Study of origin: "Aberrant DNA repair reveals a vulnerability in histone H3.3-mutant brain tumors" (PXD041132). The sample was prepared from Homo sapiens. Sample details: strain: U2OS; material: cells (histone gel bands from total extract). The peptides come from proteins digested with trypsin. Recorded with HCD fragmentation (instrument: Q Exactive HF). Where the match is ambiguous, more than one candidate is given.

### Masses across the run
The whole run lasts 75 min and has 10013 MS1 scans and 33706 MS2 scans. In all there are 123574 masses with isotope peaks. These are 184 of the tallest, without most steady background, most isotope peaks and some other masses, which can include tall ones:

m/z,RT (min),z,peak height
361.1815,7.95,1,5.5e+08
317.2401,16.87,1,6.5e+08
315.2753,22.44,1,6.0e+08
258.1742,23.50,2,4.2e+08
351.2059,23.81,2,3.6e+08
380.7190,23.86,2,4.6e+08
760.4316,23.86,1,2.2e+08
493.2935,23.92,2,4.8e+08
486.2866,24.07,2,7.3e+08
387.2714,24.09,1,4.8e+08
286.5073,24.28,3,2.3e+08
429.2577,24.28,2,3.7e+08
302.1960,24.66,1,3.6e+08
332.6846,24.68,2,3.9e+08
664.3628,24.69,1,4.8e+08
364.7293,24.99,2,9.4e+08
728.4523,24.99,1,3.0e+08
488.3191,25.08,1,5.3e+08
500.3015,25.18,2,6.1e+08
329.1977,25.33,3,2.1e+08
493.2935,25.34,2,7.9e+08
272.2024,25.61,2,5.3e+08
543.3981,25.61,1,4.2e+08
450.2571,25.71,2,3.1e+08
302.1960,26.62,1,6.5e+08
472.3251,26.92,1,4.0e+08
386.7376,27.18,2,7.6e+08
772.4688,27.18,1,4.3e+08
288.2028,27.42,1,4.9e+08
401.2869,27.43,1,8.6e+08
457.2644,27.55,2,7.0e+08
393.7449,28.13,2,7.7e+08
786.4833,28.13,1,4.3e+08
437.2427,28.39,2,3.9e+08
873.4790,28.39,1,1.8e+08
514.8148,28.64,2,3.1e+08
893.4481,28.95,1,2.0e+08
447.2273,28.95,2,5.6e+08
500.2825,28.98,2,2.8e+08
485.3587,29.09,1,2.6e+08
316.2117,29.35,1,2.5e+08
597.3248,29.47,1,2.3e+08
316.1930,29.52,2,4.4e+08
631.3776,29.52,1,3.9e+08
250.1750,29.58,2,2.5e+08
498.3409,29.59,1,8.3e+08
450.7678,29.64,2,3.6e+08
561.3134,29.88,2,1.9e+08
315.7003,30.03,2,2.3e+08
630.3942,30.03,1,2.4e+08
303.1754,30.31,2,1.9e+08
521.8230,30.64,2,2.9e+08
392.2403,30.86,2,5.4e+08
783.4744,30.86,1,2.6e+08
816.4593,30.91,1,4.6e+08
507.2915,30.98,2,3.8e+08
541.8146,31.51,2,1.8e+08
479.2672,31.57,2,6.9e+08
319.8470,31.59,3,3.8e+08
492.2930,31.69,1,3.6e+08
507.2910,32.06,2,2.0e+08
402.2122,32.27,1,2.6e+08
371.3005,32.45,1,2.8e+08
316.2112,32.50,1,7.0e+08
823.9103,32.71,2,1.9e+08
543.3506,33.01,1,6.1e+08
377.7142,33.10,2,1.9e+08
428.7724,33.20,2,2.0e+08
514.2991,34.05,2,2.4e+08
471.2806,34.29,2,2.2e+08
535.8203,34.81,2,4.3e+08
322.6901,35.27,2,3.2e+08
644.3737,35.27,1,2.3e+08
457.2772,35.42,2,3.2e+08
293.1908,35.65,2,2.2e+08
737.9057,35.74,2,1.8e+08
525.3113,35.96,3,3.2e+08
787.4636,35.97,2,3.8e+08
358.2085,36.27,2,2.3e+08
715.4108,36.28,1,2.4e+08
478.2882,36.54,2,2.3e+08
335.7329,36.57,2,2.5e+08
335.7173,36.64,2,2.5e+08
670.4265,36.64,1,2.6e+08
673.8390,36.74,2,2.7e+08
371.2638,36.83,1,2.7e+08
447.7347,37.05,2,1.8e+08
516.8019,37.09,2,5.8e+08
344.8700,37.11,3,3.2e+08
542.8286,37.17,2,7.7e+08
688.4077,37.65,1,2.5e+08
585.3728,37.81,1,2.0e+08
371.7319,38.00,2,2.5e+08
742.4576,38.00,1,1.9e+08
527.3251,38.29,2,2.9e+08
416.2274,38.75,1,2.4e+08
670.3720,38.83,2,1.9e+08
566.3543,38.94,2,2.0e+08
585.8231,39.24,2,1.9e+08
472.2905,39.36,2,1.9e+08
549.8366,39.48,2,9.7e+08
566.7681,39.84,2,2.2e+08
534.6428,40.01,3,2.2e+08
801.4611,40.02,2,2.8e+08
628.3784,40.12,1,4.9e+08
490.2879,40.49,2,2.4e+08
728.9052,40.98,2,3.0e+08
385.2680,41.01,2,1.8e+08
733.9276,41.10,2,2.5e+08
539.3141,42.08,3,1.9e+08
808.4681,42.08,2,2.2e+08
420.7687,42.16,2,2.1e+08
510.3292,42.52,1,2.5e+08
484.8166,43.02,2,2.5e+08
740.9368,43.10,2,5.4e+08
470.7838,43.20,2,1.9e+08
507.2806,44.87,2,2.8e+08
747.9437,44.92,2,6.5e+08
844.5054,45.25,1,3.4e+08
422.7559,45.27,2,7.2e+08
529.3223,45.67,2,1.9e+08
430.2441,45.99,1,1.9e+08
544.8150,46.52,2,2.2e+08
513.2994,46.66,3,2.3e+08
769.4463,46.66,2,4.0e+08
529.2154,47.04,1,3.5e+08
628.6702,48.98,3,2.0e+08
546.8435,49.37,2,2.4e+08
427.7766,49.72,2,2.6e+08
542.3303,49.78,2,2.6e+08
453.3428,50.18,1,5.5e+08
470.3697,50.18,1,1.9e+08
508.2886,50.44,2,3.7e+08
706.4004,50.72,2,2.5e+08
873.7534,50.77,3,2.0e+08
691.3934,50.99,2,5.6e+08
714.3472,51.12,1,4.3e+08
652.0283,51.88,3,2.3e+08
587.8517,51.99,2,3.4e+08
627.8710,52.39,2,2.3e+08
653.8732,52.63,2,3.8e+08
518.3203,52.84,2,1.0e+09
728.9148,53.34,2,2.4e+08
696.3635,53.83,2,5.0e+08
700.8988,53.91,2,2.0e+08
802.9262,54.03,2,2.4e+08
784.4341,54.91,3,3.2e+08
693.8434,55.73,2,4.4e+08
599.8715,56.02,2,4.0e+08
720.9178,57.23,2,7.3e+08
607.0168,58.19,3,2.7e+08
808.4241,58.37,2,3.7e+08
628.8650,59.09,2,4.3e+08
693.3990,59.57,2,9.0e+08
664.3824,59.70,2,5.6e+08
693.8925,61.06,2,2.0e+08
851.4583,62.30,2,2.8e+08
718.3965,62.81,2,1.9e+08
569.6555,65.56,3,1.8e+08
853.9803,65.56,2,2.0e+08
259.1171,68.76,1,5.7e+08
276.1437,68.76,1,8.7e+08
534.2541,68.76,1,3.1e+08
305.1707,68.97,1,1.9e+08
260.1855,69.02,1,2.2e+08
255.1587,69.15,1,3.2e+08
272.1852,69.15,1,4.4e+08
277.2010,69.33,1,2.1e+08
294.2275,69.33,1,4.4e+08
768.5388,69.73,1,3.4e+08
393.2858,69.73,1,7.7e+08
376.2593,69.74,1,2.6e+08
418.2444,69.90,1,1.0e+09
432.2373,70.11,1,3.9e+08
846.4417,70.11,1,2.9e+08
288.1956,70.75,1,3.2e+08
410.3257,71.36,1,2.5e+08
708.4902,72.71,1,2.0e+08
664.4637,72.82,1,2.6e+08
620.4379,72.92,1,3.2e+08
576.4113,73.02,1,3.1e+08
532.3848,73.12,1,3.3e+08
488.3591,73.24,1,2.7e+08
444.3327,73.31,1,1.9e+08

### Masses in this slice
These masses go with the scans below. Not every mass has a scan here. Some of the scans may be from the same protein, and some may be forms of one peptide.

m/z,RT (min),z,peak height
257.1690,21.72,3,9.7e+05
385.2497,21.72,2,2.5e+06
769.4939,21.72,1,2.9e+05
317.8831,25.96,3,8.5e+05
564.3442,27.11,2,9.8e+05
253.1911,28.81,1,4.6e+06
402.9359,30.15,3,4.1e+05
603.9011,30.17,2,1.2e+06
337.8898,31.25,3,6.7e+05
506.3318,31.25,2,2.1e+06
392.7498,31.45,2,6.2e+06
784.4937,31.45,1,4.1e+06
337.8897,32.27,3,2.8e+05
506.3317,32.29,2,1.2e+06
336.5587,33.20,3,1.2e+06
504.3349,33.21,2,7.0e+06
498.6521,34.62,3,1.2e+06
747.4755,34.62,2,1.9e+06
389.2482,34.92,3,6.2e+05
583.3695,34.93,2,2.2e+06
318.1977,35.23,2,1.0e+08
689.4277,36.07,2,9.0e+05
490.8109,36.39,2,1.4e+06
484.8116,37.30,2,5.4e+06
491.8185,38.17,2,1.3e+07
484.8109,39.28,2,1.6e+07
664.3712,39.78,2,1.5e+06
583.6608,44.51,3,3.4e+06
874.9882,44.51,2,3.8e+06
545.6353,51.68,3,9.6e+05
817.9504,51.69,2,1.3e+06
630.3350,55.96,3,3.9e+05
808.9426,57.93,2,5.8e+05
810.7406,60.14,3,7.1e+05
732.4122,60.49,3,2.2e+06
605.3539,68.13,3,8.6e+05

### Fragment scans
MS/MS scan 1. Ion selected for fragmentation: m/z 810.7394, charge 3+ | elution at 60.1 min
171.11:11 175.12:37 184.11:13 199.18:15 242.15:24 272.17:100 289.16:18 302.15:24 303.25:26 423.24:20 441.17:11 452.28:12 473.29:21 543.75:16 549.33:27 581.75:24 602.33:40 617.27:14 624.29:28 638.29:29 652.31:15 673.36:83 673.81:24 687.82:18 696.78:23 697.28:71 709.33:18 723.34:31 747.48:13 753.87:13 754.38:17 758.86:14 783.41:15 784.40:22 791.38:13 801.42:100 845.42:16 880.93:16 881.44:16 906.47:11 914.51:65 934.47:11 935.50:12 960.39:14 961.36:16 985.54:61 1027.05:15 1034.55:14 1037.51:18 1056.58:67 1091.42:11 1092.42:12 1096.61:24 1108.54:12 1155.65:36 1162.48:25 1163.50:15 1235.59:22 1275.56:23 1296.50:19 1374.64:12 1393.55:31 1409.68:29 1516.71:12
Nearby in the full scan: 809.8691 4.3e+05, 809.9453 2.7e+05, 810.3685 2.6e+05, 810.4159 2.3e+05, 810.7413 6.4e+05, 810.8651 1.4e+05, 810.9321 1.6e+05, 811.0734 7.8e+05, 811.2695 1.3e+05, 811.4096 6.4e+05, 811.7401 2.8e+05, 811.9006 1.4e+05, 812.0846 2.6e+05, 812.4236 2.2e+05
Peak identities: 175.12: y1 | 289.16: y2 | 473.29: y3 | 602.33: y4 | 673.36: y5 | 801.42: y6 | 914.51: y7 | 985.54: y8 | 1056.58: y9 | 1155.65: y10 | 441.17: b4 | 1162.48: b10 | 581.75: b10++ | 1275.56: b11 | 638.29: b11++ | 1374.64: b12 | 687.82: b12++ | 723.34: b13++ | 1516.71: b14 | 758.86: b14++ | 783.41: y6-H2O | 784.40: y6-NH3 | 171.11: VA internal | 242.15: IQ internal
Peptide candidates:
* STDHPKYSDMIVAAIQAEK[+56.0262]NR: 90%

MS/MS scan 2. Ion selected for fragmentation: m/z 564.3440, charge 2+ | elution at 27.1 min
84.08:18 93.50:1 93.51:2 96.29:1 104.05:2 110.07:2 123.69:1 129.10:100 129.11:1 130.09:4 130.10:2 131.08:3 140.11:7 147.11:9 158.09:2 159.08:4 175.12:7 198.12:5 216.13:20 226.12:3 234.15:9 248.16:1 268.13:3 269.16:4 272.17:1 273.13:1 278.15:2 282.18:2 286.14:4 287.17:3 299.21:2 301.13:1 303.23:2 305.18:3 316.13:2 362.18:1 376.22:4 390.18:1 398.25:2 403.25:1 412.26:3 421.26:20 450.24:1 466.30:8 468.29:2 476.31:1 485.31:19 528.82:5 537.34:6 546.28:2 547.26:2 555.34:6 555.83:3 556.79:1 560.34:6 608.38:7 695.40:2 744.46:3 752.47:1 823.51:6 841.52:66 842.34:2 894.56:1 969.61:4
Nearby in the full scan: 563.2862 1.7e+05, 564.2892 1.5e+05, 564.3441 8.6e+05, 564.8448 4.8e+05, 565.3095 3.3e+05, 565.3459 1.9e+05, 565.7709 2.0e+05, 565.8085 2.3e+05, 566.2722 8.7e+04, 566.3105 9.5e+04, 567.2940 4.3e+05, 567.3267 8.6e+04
Peak identities: 147.11: y1 | 234.15: y2 | 305.18: y3 | 376.22: y4 | 560.34: y5 | 744.46: y6 | 841.52: y7 | 421.26: y7++ | 969.61: y8 | 485.31: y8++ | 528.82: y9++ | 159.08: b2 | 287.17: b3 | 752.47: b6 | 823.51: b7 | 412.26: b7++ | 894.56: b8 | 129.10: y1-H2O | 130.09: y1-NH3 | 216.13: y2-H2O | 476.31: y8-H2O++ | 269.16: b3-H2O | 403.25: b7-H2O++ | 131.08: a2 | 555.34: precursor-H2O++ | 555.83: precursor-NH3++ | 282.18: PK[+56.0262] internal | 466.30: PK[+56.0262]K[+56.0262] internal | 537.34: PK[+56.0262]K[+56.0262]A internal | 608.38: PK[+56.0262]K[+56.0262]AA internal | 84.08: imm. K-NH3
Peptide candidates:
* ASKPK[+56.0262]K[+56.0262]AASK: 90%

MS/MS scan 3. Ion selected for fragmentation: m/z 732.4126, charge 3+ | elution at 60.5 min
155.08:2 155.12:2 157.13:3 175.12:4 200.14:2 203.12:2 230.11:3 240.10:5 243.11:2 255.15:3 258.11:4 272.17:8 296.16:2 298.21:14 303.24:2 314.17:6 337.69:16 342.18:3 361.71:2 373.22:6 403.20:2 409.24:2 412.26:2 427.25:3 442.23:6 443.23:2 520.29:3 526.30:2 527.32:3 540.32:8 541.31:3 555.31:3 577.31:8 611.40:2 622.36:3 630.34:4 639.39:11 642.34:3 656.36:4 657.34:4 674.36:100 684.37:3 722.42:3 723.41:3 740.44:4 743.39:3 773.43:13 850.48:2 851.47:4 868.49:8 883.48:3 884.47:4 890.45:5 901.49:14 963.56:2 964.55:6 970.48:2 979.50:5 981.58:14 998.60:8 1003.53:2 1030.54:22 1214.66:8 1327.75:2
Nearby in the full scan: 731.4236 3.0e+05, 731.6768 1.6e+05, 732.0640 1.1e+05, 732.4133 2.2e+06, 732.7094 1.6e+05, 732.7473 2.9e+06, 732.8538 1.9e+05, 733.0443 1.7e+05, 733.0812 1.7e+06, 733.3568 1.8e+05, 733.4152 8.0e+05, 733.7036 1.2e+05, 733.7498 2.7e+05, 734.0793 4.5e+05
Peak identities: 175.12: y1 | 272.17: y2 | 373.22: y3 | 520.29: y4 | 577.31: y5 | 674.36: y6 | 337.69: y6++ | 773.43: y7 | 901.49: y8 | 1030.54: y9 | 1214.66: y10 | 1327.75: y11 | 298.21: b2 | 412.26: b3 | 540.32: b4 | 639.39: b5 | 740.44: b6 | 868.49: b7 | 981.58: b8 | 255.15: y2-NH3 | 656.36: y6-H2O | 657.34: y6-NH3 | 883.48: y8-H2O | 884.47: y8-NH3 | 622.36: b5-NH3 | 722.42: b6-H2O | 723.41: b6-NH3 | 361.71: b6-H2O++ | 850.48: b7-H2O | 851.47: b7-NH3 | 963.56: b8-H2O | 964.55: b8-NH3 | 155.08: PG internal | 230.11: TQ internal | 240.10: EQ-H2O internal | 243.11: NQ internal | 258.11: EQ internal | 296.16: K[+56.0262]E-H2O internal | 314.17: K[+56.0262]E internal | 342.18: NQV internal | 403.20: PGFT internal | 442.23: K[+56.0262]EQ internal | 443.23: NQVT internal | 526.30: K[+56.0262]NQV internal | 527.32: TQLK[+56.0262] internal | 555.31: QLK[+56.0262]E internal
Peptide candidates:
* LK[+56.0262]NQVTQLK[+56.0262]EQVPGFTPR: 90%

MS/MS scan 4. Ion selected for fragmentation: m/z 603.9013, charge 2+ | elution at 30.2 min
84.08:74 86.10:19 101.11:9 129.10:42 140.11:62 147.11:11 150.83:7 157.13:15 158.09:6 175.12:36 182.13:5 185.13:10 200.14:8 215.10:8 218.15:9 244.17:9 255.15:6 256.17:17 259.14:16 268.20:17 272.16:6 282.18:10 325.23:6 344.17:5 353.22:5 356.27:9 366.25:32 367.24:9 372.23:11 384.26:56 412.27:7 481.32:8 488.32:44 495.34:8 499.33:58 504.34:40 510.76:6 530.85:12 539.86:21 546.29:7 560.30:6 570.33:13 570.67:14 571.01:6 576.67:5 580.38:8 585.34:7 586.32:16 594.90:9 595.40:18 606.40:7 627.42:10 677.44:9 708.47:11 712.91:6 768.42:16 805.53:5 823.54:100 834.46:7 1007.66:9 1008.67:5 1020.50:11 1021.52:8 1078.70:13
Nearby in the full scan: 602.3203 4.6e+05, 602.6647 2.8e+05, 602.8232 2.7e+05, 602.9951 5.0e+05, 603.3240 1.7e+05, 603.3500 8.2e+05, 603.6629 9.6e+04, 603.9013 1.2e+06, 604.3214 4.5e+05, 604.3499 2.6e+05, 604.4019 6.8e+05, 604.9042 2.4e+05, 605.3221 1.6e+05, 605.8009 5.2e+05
Peak identities: 147.11: y1 | 218.15: y2 | 499.33: y4 | 627.42: y5 | 823.54: y7 | 412.27: y7++ | 1007.66: y8 | 504.34: y8++ | 1078.70: y9 | 539.86: y9++ | 200.14: b2 | 384.26: b3 | 481.32: b4 | 580.38: b5 | 708.47: b6 | 805.53: b7 | 495.34: b8++ | 530.85: b9++ | 129.10: y1-H2O | 182.13: b2-H2O | 366.25: b3-H2O | 367.24: b3-NH3 | 282.18: b5-NH3++ | 101.11: a1 | 356.27: a3 | 594.90: precursor-H2O++ | 595.40: precursor-NH3++ | 256.17: AK[+56.0262] internal | 325.23: PVK internal | 353.22: AK[+56.0262]P internal | 606.40: PVKPK[+56.0262] internal | 84.08: imm. K-NH3
Peptide candidates:
* KAK[+56.0262]PVKPK[+56.0262]AK: 90%

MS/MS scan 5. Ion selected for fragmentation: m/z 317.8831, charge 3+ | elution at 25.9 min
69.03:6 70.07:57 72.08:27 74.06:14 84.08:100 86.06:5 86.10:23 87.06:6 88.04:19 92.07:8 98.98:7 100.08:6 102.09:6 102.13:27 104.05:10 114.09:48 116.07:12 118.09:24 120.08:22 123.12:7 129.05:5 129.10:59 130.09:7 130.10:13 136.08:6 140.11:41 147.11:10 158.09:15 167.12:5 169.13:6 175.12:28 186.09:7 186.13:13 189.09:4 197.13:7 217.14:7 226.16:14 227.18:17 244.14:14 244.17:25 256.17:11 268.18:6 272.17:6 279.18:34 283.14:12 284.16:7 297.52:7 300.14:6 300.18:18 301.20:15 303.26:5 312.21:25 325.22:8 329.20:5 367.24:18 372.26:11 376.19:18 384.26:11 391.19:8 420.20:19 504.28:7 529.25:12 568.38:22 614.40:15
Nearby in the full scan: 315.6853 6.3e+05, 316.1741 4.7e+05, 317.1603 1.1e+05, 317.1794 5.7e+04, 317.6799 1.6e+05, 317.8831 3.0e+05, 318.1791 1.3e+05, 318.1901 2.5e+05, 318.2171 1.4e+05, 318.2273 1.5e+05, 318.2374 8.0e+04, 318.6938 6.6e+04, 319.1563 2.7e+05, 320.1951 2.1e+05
Peak identities: 147.11: y1 | 74.06: y1++ | 244.17: y2 | 372.26: y3 | 568.38: y5 | 256.17: b2 | 384.26: b3 | 129.10: y1-H2O | 130.09: y1-NH3 | 226.16: y2-H2O | 367.24: b3-NH3 | 312.21: precursor-NH3+++ | 325.22: KPV internal | 70.07: imm. P | 72.08: imm. V | 84.08: imm. K-NH3
Peptide candidates:
* K[+56.0262]AKPVKPK: 35%

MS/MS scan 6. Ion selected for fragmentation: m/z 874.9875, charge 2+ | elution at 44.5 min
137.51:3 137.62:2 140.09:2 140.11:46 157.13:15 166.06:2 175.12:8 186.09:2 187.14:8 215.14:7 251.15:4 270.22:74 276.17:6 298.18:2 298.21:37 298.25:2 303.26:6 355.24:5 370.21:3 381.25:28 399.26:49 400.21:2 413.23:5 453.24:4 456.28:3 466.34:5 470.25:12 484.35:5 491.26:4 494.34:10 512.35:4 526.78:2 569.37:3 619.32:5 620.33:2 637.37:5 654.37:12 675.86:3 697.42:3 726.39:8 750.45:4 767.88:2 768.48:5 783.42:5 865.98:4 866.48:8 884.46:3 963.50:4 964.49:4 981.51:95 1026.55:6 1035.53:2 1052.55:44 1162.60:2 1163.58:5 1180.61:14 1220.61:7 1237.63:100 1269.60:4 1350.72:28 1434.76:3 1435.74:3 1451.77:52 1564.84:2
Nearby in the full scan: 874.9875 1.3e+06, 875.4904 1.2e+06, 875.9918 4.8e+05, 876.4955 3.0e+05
Peak identities: 175.12: y1 | 276.17: y2 | 413.23: y3 | 470.25: y4 | 654.37: y5 | 783.42: y6 | 884.46: y7 | 981.51: y8 | 491.26: y8++ | 1052.55: y9 | 526.78: y9++ | 1180.61: y10 | 1237.63: y11 | 619.32: y11++ | 1350.72: y12 | 675.86: y12++ | 1451.77: y13 | 726.39: y13++ | 1564.84: y14 | 298.21: b2 | 399.26: b3 | 512.35: b4 | 569.37: b5 | 697.42: b6 | 963.50: y8-H2O | 964.49: y8-NH3 | 1035.53: y9-NH3 | 1162.60: y10-H2O | 1163.58: y10-NH3 | 1220.61: y11-NH3 | 1434.76: y13-NH3 | 381.25: b3-H2O | 494.34: b4-H2O | 750.45: b7-H2O | 157.13: a1 | 270.22: a2 | 484.35: a4 | 865.98: precursor-H2O++ | 866.48: precursor-NH3++ | 186.09: GQ internal | 187.14: IT-CO internal | 215.14: IT internal | 370.21: IGQA internal
Peptide candidates:
* K[+56.0262]ITIGQAPTEK[+56.0262]GHTR: 90%

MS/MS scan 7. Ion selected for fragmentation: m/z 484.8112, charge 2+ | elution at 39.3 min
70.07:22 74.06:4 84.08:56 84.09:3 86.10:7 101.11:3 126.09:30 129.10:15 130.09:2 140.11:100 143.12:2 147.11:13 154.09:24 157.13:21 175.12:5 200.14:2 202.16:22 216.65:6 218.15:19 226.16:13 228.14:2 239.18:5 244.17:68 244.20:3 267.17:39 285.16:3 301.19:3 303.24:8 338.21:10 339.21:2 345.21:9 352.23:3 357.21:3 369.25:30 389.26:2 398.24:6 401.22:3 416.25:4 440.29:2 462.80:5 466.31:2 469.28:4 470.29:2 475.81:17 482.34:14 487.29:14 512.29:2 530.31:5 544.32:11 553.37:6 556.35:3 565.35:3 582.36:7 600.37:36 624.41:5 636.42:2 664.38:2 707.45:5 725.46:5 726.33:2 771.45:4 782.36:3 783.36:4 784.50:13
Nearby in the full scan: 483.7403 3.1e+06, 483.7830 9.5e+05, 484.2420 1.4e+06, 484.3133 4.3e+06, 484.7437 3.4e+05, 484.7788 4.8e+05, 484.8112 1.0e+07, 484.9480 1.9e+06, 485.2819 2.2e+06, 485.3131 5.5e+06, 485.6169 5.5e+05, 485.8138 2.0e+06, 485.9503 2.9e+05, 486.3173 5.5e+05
Peak identities: 147.11: y1 | 244.17: y2 | 345.21: y3 | 416.25: y4 | 487.29: y5 | 600.37: y6 | 784.50: y7 | 369.25: b2 | 482.34: b3 | 553.37: b4 | 624.41: b5 | 725.46: b6 | 129.10: y1-H2O | 130.09: y1-NH3 | 226.16: y2-H2O | 398.24: y4-H2O | 469.28: y5-H2O | 582.36: y6-H2O | 352.23: b2-NH3 | 707.45: b6-H2O | 157.13: a1 | 475.81: precursor-H2O++ | 357.21: LAAT internal | 440.29: K[+56.0262]LAA internal | 70.07: imm. P | 74.06: imm. T | 84.08: imm. K-NH3 | 86.10: imm. L/I | 101.11: imm. K
Peptide candidates:
* K[+56.0262]K[+56.0262]LAATPK: 85%
* [+56.0262]-KK[+56.0262]LAATPK: 5%

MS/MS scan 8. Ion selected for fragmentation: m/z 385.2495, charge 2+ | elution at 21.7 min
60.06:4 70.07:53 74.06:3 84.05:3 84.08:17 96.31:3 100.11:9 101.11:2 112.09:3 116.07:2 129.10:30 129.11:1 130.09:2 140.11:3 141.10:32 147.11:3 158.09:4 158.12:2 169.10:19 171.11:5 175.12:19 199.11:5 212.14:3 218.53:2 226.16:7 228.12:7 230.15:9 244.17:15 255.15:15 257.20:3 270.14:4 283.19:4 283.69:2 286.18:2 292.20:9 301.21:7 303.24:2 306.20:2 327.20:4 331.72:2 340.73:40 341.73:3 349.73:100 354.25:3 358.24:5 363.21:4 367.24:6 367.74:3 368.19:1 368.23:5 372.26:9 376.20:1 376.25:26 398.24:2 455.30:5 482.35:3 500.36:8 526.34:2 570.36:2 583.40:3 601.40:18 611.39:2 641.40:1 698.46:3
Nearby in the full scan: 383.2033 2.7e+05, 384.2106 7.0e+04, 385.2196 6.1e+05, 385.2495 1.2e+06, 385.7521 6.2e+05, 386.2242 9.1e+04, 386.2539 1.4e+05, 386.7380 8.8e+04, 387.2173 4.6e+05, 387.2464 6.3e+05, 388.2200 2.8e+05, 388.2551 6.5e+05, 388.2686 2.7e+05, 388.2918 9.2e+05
Peak identities: 147.11: y1 | 244.17: y2 | 372.26: y3 | 500.36: y4 | 601.40: y5 | 301.21: y5++ | 698.46: y6 | 349.73: y6++ | 169.10: b2 | 270.14: b3 | 398.24: b4 | 526.34: b5 | 129.10: y1-H2O | 130.09: y1-NH3 | 226.16: y2-H2O | 354.25: y3-H2O | 482.35: y4-H2O | 583.40: y5-H2O | 292.20: y5-H2O++ | 340.73: y6-H2O++ | 141.10: a2 | 376.25: precursor-H2O++ | 171.11: PT-CO internal | 199.11: PT internal | 212.14: TK-H2O internal | 230.15: TK internal | 257.20: KK internal | 327.20: PTK internal | 358.24: TKK internal | 455.30: PTKK internal | 70.07: imm. P | 74.06: imm. T | 84.08: imm. K-NH3 | 101.11: imm. K
Peptide candidates:
* APTKKPK: 99%

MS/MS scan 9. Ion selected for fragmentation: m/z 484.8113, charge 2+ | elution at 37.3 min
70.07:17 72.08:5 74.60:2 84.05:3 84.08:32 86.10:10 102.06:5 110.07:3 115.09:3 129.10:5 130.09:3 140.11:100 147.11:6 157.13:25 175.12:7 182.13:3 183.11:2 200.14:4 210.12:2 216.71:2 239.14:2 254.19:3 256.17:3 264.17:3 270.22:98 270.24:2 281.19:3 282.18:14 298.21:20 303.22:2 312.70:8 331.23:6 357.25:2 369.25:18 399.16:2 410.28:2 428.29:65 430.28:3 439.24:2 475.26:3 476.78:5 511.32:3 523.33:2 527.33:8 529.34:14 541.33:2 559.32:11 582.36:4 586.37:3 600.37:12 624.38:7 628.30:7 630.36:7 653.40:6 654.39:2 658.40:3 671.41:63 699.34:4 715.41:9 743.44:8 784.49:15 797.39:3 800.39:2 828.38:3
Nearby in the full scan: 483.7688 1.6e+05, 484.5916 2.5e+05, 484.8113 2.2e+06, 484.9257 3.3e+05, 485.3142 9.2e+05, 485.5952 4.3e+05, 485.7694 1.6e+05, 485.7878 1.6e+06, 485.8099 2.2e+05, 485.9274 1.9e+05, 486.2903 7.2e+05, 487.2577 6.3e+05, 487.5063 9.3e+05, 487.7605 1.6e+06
Peak identities: 147.11: y1 | 331.23: y2 | 428.29: y3 | 529.34: y4 | 600.37: y5 | 671.41: y6 | 784.49: y7 | 298.21: b2 | 369.25: b3 | 129.10: y1-H2O | 130.09: y1-NH3 | 410.28: y3-H2O | 511.32: y4-H2O | 256.17: y4-H2O++ | 582.36: y5-H2O | 653.40: y6-H2O | 281.19: b2-NH3 | 523.33: b5-H2O | 157.13: a1 | 270.22: a2 | 254.19: PK[+56.0262]-CO internal | 282.18: PK[+56.0262] internal | 70.07: imm. P | 84.08: imm. K-NH3 | 86.10: imm. L/I
Peptide candidates:
* K[+56.0262]LAATPK[+56.0262]K: 90%

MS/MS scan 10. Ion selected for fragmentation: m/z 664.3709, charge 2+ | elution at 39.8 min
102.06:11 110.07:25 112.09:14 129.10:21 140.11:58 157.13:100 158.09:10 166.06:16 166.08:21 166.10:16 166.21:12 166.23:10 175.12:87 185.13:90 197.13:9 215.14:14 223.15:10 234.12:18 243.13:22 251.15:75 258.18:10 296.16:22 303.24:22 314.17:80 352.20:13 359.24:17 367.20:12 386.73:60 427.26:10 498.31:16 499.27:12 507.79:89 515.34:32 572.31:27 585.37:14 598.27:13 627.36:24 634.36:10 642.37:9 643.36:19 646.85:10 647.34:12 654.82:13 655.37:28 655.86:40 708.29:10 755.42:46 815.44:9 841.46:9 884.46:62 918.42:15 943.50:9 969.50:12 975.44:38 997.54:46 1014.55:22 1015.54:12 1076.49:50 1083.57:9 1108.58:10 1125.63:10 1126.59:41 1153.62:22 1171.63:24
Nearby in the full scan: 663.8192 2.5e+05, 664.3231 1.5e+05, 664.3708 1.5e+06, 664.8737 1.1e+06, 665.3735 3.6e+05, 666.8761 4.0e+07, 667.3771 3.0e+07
Peak identities: 175.12: y1 | 359.24: y2 | 515.34: y3 | 386.73: y5++ | 507.79: y7++ | 572.31: y8++ | 185.13: b2 | 314.17: b3 | 427.26: b4 | 969.50: b8 | 1153.62: b9 | 158.09: y1-NH3 | 498.31: y3-NH3 | 627.36: y4-NH3 | 755.42: y5-NH3 | 884.46: y6-NH3 | 997.54: y7-NH3 | 499.27: y7-NH3++ | 1126.59: y8-NH3 | 296.16: b3-H2O | 157.13: a2 | 1125.63: a9 | 655.37: precursor-H2O++ | 655.86: precursor-NH3++ | 215.14: LE-CO internal | 243.13: LE internal | 102.06: imm. E | 112.09: imm. R-NH3
Peptide candidates:
* ALELEQERK[+56.0262]R: 90%

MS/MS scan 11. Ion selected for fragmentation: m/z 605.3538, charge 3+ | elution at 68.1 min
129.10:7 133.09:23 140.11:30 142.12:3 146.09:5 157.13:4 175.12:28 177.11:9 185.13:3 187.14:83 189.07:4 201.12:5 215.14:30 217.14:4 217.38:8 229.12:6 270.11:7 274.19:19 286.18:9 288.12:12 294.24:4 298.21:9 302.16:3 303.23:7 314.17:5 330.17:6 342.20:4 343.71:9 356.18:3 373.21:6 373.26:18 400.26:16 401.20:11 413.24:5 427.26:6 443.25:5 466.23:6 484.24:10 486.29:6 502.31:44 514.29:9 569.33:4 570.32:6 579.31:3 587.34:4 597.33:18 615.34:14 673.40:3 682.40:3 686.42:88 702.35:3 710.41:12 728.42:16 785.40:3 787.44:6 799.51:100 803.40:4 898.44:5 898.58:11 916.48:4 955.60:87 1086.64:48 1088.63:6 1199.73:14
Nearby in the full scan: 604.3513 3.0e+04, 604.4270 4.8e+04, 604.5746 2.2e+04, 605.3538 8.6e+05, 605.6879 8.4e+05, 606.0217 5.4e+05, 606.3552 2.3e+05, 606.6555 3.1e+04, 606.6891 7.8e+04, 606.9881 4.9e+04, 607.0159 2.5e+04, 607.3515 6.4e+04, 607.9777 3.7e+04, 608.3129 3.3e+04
Peak identities: 175.12: y1 | 274.19: y2 | 373.26: y3 | 686.42: y5 | 343.71: y5++ | 799.51: y6 | 400.26: y6++ | 898.58: y7 | 955.60: y8 | 1086.64: y9 | 1199.73: y10 | 215.14: b2 | 286.18: b3 | 615.34: b6 | 728.42: b7 | 916.48: b9 | 484.24: b5-H2O | 597.33: b6-H2O | 710.41: b7-H2O | 187.14: a2 | 587.34: a6 | 157.13: LA-CO internal | 185.13: LA internal | 189.07: MG internal | 201.12: DI-CO internal | 229.12: DI internal | 298.21: LK[+56.0262] internal | 302.16: LMG internal | 314.17: K[+56.0262]E internal | 330.17: TDI internal | 342.20: DIL internal | 401.20: LATD internal | 413.24: K[+56.0262]EV internal | 427.26: LK[+56.0262]E internal | 443.25: TDIL internal
Peptide candidates:
* TLATDILMGVLK[+56.0262]EVVR: 90%

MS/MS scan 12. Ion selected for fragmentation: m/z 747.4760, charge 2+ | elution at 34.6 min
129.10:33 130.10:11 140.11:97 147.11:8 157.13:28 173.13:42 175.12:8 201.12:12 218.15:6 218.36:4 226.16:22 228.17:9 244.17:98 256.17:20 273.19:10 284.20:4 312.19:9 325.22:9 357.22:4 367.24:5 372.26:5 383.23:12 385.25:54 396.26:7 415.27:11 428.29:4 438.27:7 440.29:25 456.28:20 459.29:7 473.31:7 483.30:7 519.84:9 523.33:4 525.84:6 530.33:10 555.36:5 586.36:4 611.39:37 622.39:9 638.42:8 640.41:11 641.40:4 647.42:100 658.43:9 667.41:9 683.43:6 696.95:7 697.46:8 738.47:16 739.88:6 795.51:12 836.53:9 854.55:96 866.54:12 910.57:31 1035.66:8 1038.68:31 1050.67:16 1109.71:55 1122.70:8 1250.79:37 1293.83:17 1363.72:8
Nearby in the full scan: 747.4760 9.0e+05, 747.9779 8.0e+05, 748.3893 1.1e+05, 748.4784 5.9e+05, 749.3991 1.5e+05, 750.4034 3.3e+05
Peak identities: 147.11: y1 | 244.17: y2 | 372.26: y3 | 459.29: y4 | 530.33: y5 | 658.43: y6 | 854.55: y8 | 1038.68: y9 | 519.84: y9++ | 1109.71: y10 | 555.36: y10++ | 1293.83: y11 | 647.42: y11++ | 696.95: y12++ | 201.12: b2 | 385.25: b3 | 456.28: b4 | 640.41: b5 | 836.53: b7 | 1035.66: b9 | 1122.70: b10 | 1250.79: b11 | 129.10: y1-H2O | 226.16: y2-H2O | 641.40: y6-NH3 | 638.42: y11-H2O++ | 367.24: b3-H2O | 438.27: b4-H2O | 622.39: b5-H2O | 173.13: a2 | 428.29: a4 | 738.47: precursor-H2O++ | 228.17: VK internal | 256.17: K[+56.0262]A internal | 284.20: VK[+56.0262] internal | 325.22: PVK internal | 396.26: PVKA internal | 415.27: KASK internal | 440.29: K[+56.0262]AK[+56.0262] internal | 483.30: PVKAS internal | 611.39: PVKASK internal | 697.46: y12++ iso1
Peptide candidates:
* TVK[+56.0262]AK[+56.0262]PVKASKPK: 90%

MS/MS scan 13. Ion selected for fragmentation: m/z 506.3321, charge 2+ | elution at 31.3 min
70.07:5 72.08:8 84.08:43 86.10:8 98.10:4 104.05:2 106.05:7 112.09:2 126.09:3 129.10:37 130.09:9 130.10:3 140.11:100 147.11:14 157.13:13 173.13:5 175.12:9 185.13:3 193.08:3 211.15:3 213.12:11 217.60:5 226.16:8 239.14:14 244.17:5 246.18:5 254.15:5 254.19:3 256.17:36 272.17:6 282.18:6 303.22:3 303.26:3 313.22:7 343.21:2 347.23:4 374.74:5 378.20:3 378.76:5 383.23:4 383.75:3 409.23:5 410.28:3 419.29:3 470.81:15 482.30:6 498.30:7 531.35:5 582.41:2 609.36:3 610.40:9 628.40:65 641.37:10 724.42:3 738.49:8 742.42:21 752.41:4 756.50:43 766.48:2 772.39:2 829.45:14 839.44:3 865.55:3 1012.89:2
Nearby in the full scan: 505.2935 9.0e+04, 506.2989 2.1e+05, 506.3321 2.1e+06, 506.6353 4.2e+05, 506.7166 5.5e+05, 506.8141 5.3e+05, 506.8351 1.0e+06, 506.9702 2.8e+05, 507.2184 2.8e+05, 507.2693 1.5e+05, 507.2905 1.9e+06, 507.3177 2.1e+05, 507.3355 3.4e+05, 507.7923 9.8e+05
Peak identities: 147.11: y1 | 246.18: y2 | 347.23: y3 | 531.35: y4 | 628.40: y5 | 756.50: y6 | 378.76: y6++ | 470.81: y7++ | 256.17: b2 | 766.48: b6 | 383.75: b6++ | 865.55: b7 | 129.10: y1-H2O | 130.09: y1-NH3 | 610.40: y5-H2O | 738.49: y6-H2O | 239.14: b2-NH3 | 374.74: b6-H2O++ | 383.23: PK[+56.0262]T internal | 482.30: PK[+56.0262]TV internal | 70.07: imm. P | 72.08: imm. V | 84.08: imm. K-NH3
Peptide candidates:
* AK[+56.0262]KPK[+56.0262]TVK: 90%

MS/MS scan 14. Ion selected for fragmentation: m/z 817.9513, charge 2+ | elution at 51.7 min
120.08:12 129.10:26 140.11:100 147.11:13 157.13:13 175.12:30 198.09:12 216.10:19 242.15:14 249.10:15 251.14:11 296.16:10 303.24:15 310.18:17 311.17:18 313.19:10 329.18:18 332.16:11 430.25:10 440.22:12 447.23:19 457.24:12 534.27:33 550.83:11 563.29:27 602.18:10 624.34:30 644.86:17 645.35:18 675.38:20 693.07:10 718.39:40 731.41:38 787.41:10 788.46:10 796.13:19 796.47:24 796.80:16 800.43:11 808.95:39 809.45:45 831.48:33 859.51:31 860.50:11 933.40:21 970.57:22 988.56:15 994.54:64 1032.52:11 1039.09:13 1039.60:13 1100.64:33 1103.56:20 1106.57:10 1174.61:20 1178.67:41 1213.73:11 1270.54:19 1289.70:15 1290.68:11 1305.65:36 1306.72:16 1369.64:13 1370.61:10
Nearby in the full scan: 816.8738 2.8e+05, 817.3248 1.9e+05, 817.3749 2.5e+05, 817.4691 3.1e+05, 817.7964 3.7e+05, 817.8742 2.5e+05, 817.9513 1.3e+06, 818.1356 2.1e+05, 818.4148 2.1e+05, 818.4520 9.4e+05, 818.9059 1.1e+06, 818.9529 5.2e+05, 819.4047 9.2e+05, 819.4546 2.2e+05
Peak identities: 147.11: y1 | 310.18: y2 | 447.23: y3 | 534.27: y4 | 718.39: y5 | 831.48: y6 | 994.54: y7 | 1178.67: y8 | 1306.72: y9 | 216.10: b2 | 329.18: b3 | 457.24: b4 | 129.10: y1-H2O | 1289.70: y9-NH3 | 644.86: y9-H2O++ | 645.35: y9-NH3++ | 198.09: b2-H2O | 311.17: b3-H2O | 440.22: b4-NH3 | 624.34: b5-NH3 | 787.41: b6-NH3 | 808.95: precursor-H2O++ | 809.45: precursor-H2O++ iso1
Peptide candidates:
* QSIQK[+56.0262]YIK[+56.0262]SHYK: 90%

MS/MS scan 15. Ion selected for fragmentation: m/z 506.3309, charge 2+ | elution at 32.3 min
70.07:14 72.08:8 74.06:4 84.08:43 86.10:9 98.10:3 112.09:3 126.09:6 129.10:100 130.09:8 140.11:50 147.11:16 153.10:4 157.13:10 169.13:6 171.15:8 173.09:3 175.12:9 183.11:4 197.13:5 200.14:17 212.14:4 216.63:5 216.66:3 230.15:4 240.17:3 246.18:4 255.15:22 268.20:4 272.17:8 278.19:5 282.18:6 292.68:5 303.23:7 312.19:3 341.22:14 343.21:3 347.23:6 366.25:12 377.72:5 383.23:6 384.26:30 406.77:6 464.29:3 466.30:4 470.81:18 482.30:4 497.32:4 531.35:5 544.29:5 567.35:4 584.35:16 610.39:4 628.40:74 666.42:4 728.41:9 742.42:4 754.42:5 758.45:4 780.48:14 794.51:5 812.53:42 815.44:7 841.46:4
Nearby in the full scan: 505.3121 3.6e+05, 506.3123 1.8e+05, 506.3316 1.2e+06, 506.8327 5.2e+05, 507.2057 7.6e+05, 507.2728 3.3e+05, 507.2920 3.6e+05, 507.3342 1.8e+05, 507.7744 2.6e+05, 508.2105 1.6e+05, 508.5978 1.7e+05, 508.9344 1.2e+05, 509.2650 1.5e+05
The same precursor as scan 13. A modification may sit on another residue here, which would move the fragments between the two sites. The peaks in common include that scan's y1, y2, y3, y4, y5 and y7++.
Peak identities: 147.11: y1 | 246.18: y2 | 347.23: y3 | 531.35: y4 | 628.40: y5 | 812.53: y6 | 406.77: y6++ | 470.81: y7++ | 200.14: b2 | 384.26: b3 | 129.10: y1-H2O | 130.09: y1-NH3 | 610.39: y5-H2O | 794.51: y6-H2O | 183.11: b2-NH3 | 366.25: b3-H2O | 464.29: b4-NH3 | 497.32: precursor-H2O++ | 383.23: PK[+56.0262]T internal | 466.30: K[+56.0262]PK[+56.0262] internal | 482.30: PK[+56.0262]TV internal | 567.35: K[+56.0262]PK[+56.0262]T internal | 70.07: imm. P | 72.08: imm. V | 74.06: imm. T | 84.08: imm. K-NH3
Peptide candidates:
* AKK[+56.0262]PK[+56.0262]TVK: 90%

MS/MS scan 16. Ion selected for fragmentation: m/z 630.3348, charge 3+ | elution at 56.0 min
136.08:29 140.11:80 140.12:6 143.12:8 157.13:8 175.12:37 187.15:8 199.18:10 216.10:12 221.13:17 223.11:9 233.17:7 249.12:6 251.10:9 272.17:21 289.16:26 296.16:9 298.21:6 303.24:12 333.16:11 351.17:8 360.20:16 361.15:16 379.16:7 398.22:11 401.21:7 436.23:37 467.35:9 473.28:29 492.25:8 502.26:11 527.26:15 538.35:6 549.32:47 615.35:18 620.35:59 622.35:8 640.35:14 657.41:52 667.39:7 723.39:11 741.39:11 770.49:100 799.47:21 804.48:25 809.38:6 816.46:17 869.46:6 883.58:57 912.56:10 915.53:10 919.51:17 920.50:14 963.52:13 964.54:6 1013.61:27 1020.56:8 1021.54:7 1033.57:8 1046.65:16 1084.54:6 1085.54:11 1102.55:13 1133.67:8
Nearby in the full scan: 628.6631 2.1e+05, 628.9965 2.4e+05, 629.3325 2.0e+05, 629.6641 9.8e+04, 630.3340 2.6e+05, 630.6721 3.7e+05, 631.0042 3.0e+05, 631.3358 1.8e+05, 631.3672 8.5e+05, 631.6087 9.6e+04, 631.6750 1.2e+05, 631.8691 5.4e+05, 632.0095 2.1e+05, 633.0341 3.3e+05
Peak identities: 175.12: y1 | 289.16: y2 | 436.23: y3 | 549.32: y4 | 620.35: y5 | 804.48: y6 | 919.51: y7 | 1020.56: y8 | 398.22: b3 | 527.26: b4 | 640.35: b5 | 741.39: b6 | 869.46: b7 | 1085.54: b9 | 502.26: y8-NH3++ | 723.39: b6-H2O | 233.17: a2
Peptide candidates:
* IFHELTQTDK[+56.0262]ALFNR: 90%

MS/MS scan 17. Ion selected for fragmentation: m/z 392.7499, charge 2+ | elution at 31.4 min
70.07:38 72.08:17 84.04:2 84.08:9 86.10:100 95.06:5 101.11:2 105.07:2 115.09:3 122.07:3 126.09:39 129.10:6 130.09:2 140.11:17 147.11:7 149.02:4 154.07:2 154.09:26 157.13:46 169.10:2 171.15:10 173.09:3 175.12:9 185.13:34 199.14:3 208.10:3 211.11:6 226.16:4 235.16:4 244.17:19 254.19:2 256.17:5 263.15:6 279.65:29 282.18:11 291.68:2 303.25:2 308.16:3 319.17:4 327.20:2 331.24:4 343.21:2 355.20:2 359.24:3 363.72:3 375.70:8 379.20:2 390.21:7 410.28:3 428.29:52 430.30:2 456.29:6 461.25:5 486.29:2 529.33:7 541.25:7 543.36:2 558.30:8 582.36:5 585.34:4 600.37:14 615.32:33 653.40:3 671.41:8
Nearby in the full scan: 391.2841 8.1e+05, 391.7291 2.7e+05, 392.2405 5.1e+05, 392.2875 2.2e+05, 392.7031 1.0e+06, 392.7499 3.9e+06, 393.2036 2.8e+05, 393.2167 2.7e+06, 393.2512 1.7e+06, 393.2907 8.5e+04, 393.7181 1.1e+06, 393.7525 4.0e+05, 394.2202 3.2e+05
Compared with scan 9, the neutral mass is about 184.12 Da lighter. Shared peaks include that scan's y1, y2, y3, y4, y5 and y6. Shifted by that mass: scan 9's b3 to 185.13 (b2 here).
Peak identities: 147.11: y1 | 331.24: y2 | 428.29: y3 | 529.33: y4 | 600.37: y5 | 671.41: y6 | 185.13: b2 | 256.17: b3 | 129.10: y1-H2O | 130.09: y1-NH3 | 410.28: y3-H2O | 582.36: y5-H2O | 291.68: y5-H2O++ | 653.40: y6-H2O | 327.20: y6-H2O++ | 157.13: a2 | 173.09: AT internal | 254.19: PK[+56.0262]-CO internal | 282.18: PK[+56.0262] internal | 70.07: imm. P | 84.08: imm. K-NH3 | 86.10: imm. L/I | 101.11: imm. K
Peptide candidates:
* LAATPK[+56.0262]K: 90%

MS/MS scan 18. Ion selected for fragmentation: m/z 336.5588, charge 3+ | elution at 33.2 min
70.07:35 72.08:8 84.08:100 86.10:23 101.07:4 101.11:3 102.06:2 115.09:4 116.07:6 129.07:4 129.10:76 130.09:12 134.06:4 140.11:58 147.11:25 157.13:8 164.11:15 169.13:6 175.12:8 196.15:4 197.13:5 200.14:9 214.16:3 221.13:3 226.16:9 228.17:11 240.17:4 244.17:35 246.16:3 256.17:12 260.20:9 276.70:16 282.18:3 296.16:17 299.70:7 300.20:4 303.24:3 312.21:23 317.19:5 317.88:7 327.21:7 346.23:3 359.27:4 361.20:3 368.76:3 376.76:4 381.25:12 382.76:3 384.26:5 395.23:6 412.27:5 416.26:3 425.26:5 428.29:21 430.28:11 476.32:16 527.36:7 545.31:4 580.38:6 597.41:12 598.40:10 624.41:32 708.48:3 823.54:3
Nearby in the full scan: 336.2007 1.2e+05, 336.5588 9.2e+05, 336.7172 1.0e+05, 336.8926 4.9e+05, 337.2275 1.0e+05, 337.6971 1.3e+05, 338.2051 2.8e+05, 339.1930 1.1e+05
Compared with scan 4, the neutral mass is about 199.13 Da lighter. Shared peaks include that scan's b3, b5 and y1. Shifted by that mass: scan 4's y5 to 428.29 (y3 here), y7 to 624.41 (y5 here).
Peak identities: 147.11: y1 | 244.17: y2 | 428.29: y3 | 527.36: y4 | 624.41: y5 | 376.76: y6++ | 823.54: y7 | 412.27: y7++ | 256.17: b2 | 384.26: b3 | 580.38: b5 | 382.76: b6++ | 129.10: y1-H2O | 130.09: y1-NH3 | 226.16: y2-H2O | 282.18: b5-NH3++ | 157.13: a1 | 228.17: a2 | 381.25: PVK[+56.0262] internal | 70.07: imm. P | 72.08: imm. V | 84.08: imm. K-NH3 | 101.11: imm. K
Peptide candidates:
* K[+56.0262]AKPVK[+56.0262]PK: 85%

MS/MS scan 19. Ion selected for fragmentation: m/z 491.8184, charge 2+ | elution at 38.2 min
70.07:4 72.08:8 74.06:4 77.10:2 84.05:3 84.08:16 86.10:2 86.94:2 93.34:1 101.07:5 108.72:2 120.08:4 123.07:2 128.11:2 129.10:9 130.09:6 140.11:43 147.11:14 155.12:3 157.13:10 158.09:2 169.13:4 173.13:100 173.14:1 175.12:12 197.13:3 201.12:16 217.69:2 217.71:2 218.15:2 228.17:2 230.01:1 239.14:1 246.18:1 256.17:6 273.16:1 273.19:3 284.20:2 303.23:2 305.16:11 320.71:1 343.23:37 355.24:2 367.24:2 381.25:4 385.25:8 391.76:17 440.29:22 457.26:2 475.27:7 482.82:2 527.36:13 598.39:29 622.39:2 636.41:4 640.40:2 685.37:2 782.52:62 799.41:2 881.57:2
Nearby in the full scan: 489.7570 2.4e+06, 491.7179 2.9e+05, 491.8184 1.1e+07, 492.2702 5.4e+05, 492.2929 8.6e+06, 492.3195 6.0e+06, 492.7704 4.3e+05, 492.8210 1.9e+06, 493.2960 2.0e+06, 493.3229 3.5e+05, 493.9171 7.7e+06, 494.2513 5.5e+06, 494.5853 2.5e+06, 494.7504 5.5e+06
Relative to scan 12, this peptide measures about 511.32 Da lighter. Shared peaks include that scan's b2, b3, b5 and y1. Moved by the same mass, divided by the ion's charge: that scan's y8 to 343.23 (y3 here), y9 to 527.36 (y4 here), y10 to 598.39 (y5 here), y11 to 782.52 (y6 here), y11++ to 391.76 (y6++ here).
Peak identities: 147.11: y1 | 246.18: y2 | 343.23: y3 | 527.36: y4 | 598.39: y5 | 782.52: y6 | 391.76: y6++ | 201.12: b2 | 385.25: b3 | 640.40: b5 | 320.71: b5++ | 129.10: y1-H2O | 130.09: y1-NH3 | 228.17: y2-H2O | 367.24: b3-H2O | 622.39: b5-H2O | 74.06: a1 | 173.13: a2 | 169.13: PV-CO internal | 197.13: PV internal | 256.17: K[+56.0262]A internal | 284.20: VK[+56.0262] internal | 355.24: VK[+56.0262]A internal | 381.25: K[+56.0262]PV internal | 440.29: K[+56.0262]AK[+56.0262] internal | 70.07: imm. P | 72.08: imm. V | 84.08: imm. K-NH3
Peptide candidates:
* TVK[+56.0262]AK[+56.0262]PVK: 90%

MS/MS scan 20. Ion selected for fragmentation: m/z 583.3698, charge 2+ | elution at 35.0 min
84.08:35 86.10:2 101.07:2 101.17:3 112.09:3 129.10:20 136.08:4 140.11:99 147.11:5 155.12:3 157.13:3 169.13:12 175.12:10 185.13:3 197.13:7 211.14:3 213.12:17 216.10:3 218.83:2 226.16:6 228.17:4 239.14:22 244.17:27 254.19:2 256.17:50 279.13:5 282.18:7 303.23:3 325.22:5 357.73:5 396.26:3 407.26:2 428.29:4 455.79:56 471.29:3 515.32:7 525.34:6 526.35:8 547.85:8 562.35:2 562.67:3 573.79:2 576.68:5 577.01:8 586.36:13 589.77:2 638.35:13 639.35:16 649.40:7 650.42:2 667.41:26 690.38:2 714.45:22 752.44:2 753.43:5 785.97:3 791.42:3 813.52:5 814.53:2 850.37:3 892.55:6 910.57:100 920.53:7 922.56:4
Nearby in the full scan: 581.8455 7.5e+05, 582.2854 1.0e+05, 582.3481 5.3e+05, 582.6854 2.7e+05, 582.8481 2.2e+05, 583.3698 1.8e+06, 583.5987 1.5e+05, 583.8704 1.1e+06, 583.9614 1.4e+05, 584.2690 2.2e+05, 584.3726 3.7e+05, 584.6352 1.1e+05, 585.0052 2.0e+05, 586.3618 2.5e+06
Compared with scan 12, the neutral mass is about 328.21 Da lighter. Recurring here: scan 12's y1 and y2. Moved by the same mass: that scan's b11 to 922.56 (b8 here).
Peak identities: 147.11: y1 | 244.17: y2 | 428.29: y3 | 515.32: y4 | 586.36: y5 | 714.45: y6 | 357.73: y6++ | 813.52: y7 | 407.26: y7++ | 910.57: y8 | 455.79: y8++ | 547.85: y9++ | 256.17: b2 | 922.56: b8 | 129.10: y1-H2O | 226.16: y2-H2O | 239.14: b2-NH3 | 282.18: b5-NH3++ | 228.17: a2 | 325.22: a3 | 169.13: PV-CO internal | 197.13: PV internal | 396.26: PVKA internal | 471.29: KASK[+56.0262] internal | 667.41: PVKASK[+56.0262] internal | 84.08: imm. K-NH3
Peptide candidates:
* AK[+56.0262]PVKASK[+56.0262]PK: 90%

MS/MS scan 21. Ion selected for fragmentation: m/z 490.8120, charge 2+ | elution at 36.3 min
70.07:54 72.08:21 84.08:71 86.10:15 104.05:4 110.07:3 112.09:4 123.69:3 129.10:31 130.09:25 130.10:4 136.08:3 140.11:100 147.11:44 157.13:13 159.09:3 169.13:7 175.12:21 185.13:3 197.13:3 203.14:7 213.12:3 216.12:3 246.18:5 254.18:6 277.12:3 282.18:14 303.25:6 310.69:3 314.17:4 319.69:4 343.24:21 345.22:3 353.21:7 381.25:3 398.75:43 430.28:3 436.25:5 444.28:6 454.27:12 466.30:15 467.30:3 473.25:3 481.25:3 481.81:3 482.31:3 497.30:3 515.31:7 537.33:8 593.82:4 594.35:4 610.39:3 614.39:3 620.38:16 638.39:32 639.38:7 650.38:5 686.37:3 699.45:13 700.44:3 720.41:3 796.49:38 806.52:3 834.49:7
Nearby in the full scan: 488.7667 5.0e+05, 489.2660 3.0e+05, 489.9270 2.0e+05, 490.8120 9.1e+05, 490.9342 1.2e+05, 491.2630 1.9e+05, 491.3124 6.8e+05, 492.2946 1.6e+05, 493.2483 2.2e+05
Peak identities: 147.11: y1 | 246.18: y2 | 343.24: y3 | 444.28: y4 | 515.31: y5 | 699.45: y6 | 796.49: y7 | 398.75: y7++ | 282.18: b2 | 466.30: b3 | 537.33: b4 | 638.39: b5 | 319.69: b5++ | 834.49: b7 | 129.10: y1-H2O | 130.09: y1-NH3 | 497.30: y5-H2O | 620.38: b5-H2O | 310.69: b5-H2O++ | 157.13: a1 | 254.18: a2 | 610.39: a5 | 806.52: a7 | 481.81: precursor-H2O++ | 169.13: PV-CO internal | 197.13: PV internal | 454.27: PK[+56.0262]AT internal | 70.07: imm. P | 72.08: imm. V | 84.08: imm. K-NH3 | 482.31: precursor-H2O++ iso1
Peptide candidates:
* K[+56.0262]PK[+56.0262]ATPVK: 55%
* [+56.0262]-KPK[+56.0262]ATPVK: 35%

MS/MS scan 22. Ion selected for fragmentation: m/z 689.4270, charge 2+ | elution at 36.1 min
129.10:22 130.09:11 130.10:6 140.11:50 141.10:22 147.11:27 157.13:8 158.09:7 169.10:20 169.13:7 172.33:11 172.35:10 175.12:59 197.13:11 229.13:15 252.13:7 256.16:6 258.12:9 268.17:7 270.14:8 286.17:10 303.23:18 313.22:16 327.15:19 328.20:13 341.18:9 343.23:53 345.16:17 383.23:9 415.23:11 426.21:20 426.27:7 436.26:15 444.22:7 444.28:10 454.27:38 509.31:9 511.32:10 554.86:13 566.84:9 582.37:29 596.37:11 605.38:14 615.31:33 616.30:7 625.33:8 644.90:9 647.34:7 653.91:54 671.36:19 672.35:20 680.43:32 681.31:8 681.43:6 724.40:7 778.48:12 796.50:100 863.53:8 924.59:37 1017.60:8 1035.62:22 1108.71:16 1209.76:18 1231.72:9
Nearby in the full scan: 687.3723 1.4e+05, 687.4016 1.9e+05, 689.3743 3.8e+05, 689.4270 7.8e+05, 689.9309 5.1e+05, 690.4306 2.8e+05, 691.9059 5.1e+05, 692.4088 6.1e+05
Relative to scan 8, this peptide measures about 608.36 Da heavier. The peaks in common include scan 8's b2, b3 and y1. Moved by the same mass, divided by the ion's charge: that scan's y4 to 1108.71 (y9 here), y5 to 1209.76 (y10 here), y5++ to 605.38 (y10++ here), y6++ to 653.91 (y11++ here).
Peak identities: 147.11: y1 | 343.23: y3 | 444.28: y4 | 796.50: y7 | 924.59: y8 | 1108.71: y9 | 554.86: y9++ | 1209.76: y10 | 605.38: y10++ | 653.91: y11++ | 169.10: b2 | 270.14: b3 | 454.27: b4 | 582.37: b5 | 863.53: b7 | 1035.62: b9 | 566.84: b10++ | 129.10: y1-H2O | 130.09: y1-NH3 | 426.27: y4-H2O | 681.43: y6-H2O | 778.48: y7-H2O | 596.37: y10-H2O++ | 644.90: y11-H2O++ | 252.13: b3-H2O | 436.26: b4-H2O | 1017.60: b9-H2O | 509.31: b9-H2O++ | 141.10: a2 | 169.13: PV-CO internal | 197.13: PV internal | 256.16: K[+56.0262]A internal | 268.17: TK[+56.0262]-H2O internal | 286.17: TK[+56.0262] internal | 313.22: K[+56.0262]K internal | 383.23: PTK[+56.0262] internal | 511.32: PTK[+56.0262]K internal
Peptide candidates:
* APTK[+56.0262]KPK[+56.0262]ATPVK: 90%

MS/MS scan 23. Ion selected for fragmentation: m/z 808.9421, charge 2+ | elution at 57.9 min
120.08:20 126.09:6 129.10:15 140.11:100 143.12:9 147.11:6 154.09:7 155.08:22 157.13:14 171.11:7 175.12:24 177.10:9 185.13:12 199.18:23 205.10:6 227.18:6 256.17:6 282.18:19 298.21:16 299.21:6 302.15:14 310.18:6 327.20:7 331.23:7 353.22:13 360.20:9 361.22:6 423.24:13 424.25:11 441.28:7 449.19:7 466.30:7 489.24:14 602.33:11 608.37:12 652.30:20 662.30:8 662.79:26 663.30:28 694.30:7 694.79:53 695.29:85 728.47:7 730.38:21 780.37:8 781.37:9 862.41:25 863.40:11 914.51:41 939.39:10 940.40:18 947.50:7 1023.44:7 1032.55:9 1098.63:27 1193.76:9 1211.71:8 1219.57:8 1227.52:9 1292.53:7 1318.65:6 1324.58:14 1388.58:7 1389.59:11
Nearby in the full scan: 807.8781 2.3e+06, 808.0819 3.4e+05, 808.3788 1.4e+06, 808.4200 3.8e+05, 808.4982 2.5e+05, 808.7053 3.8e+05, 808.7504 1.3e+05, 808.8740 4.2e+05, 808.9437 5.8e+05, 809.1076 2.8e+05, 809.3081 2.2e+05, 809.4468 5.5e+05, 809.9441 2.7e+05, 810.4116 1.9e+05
Peak identities: 175.12: y1 | 360.20: y3 | 489.24: y4 | 602.33: y5 | 730.38: y6 | 914.51: y7 | 1098.63: y8 | 1211.71: y9 | 205.10: b2 | 177.10: a2 | 120.08: imm. F
Peptide candidates:
* GFSNLK[+56.0262]K[+56.0262]QIENAR: 90%

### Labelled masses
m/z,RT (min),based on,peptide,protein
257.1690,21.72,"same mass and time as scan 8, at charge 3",APTKKPK,H1-0
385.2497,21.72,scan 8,APTKKPK,H1-0
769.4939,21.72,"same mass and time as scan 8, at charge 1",APTKKPK,H1-0
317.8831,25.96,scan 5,K[+56.0262]AKPVKPK (only a guess),"H1-0, if the peptide is right"
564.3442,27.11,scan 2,ASKPK[+56.0262]K[+56.0262]AASK,H1-0
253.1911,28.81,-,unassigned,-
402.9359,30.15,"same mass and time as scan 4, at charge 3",KAK[+56.0262]PVKPK[+56.0262]AK,H1-0
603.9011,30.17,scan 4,KAK[+56.0262]PVKPK[+56.0262]AK,H1-0
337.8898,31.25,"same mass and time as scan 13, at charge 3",AK[+56.0262]KPK[+56.0262]TVK,H1-0
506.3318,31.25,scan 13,AK[+56.0262]KPK[+56.0262]TVK,H1-0
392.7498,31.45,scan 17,LAATPK[+56.0262]K,H1-0
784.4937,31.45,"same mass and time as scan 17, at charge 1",LAATPK[+56.0262]K,H1-0
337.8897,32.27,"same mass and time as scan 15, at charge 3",AKK[+56.0262]PK[+56.0262]TVK,H1-0
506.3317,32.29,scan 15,AKK[+56.0262]PK[+56.0262]TVK,H1-0
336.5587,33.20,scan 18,K[+56.0262]AKPVK[+56.0262]PK,H1-0
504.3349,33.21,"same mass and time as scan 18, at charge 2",K[+56.0262]AKPVK[+56.0262]PK,H1-0
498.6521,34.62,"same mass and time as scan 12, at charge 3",TVK[+56.0262]AK[+56.0262]PVKASKPK,H1-0
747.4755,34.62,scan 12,TVK[+56.0262]AK[+56.0262]PVKASKPK,H1-0
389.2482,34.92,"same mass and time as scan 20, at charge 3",AK[+56.0262]PVKASK[+56.0262]PK,H1-0
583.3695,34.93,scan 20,AK[+56.0262]PVKASK[+56.0262]PK,H1-0
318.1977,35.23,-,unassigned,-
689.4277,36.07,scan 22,APTK[+56.0262]KPK[+56.0262]ATPVK,H1-0
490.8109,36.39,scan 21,K[+56.0262]PK[+56.0262]ATPVK (site uncertain),H1-0
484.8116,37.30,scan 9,K[+56.0262]LAATPK[+56.0262]K,H1-0
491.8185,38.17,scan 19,TVK[+56.0262]AK[+56.0262]PVK,H1-0
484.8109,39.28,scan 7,K[+56.0262]K[+56.0262]LAATPK (site uncertain),H1-0
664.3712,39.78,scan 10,ALELEQERK[+56.0262]R,MSN
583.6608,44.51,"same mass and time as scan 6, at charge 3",K[+56.0262]ITIGQAPTEK[+56.0262]GHTR,MTHFD1
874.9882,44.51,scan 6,K[+56.0262]ITIGQAPTEK[+56.0262]GHTR,MTHFD1
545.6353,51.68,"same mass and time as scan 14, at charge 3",QSIQK[+56.0262]YIK[+56.0262]SHYK,H1-0
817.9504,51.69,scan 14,QSIQK[+56.0262]YIK[+56.0262]SHYK,H1-0
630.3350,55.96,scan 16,IFHELTQTDK[+56.0262]ALFNR,MTHFD1
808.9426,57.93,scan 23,GFSNLK[+56.0262]K[+56.0262]QIENAR,MTHFD1
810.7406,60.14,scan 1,STDHPKYSDMIVAAIQAEK[+56.0262]NR,H1-0
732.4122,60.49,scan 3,LK[+56.0262]NQVTQLK[+56.0262]EQVPGFTPR,MTHFD1
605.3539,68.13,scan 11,TLATDILMGVLK[+56.0262]EVVR,DHX15

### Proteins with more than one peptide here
- Scans 1, 2, 4, 7, 8, 9, 12, 13, 14, 15, 17, 18, 19, 20, 21 and 22: 15 peptides of Histone H1.0 (H1-0, P07305). These scans cover residues 22-42, 48-59, 123-144 and 148-184 of its 194 residues. Scan 5 may belong here too.
- Scans 3, 6, 16 and 23: 4 peptides of C-1-tetrahydrofolate synthase, cytoplasmic (MTHFD1, P11586). These scans cover residues 20-37, 464-478, 543-557 and 734-746 of its 935 residues.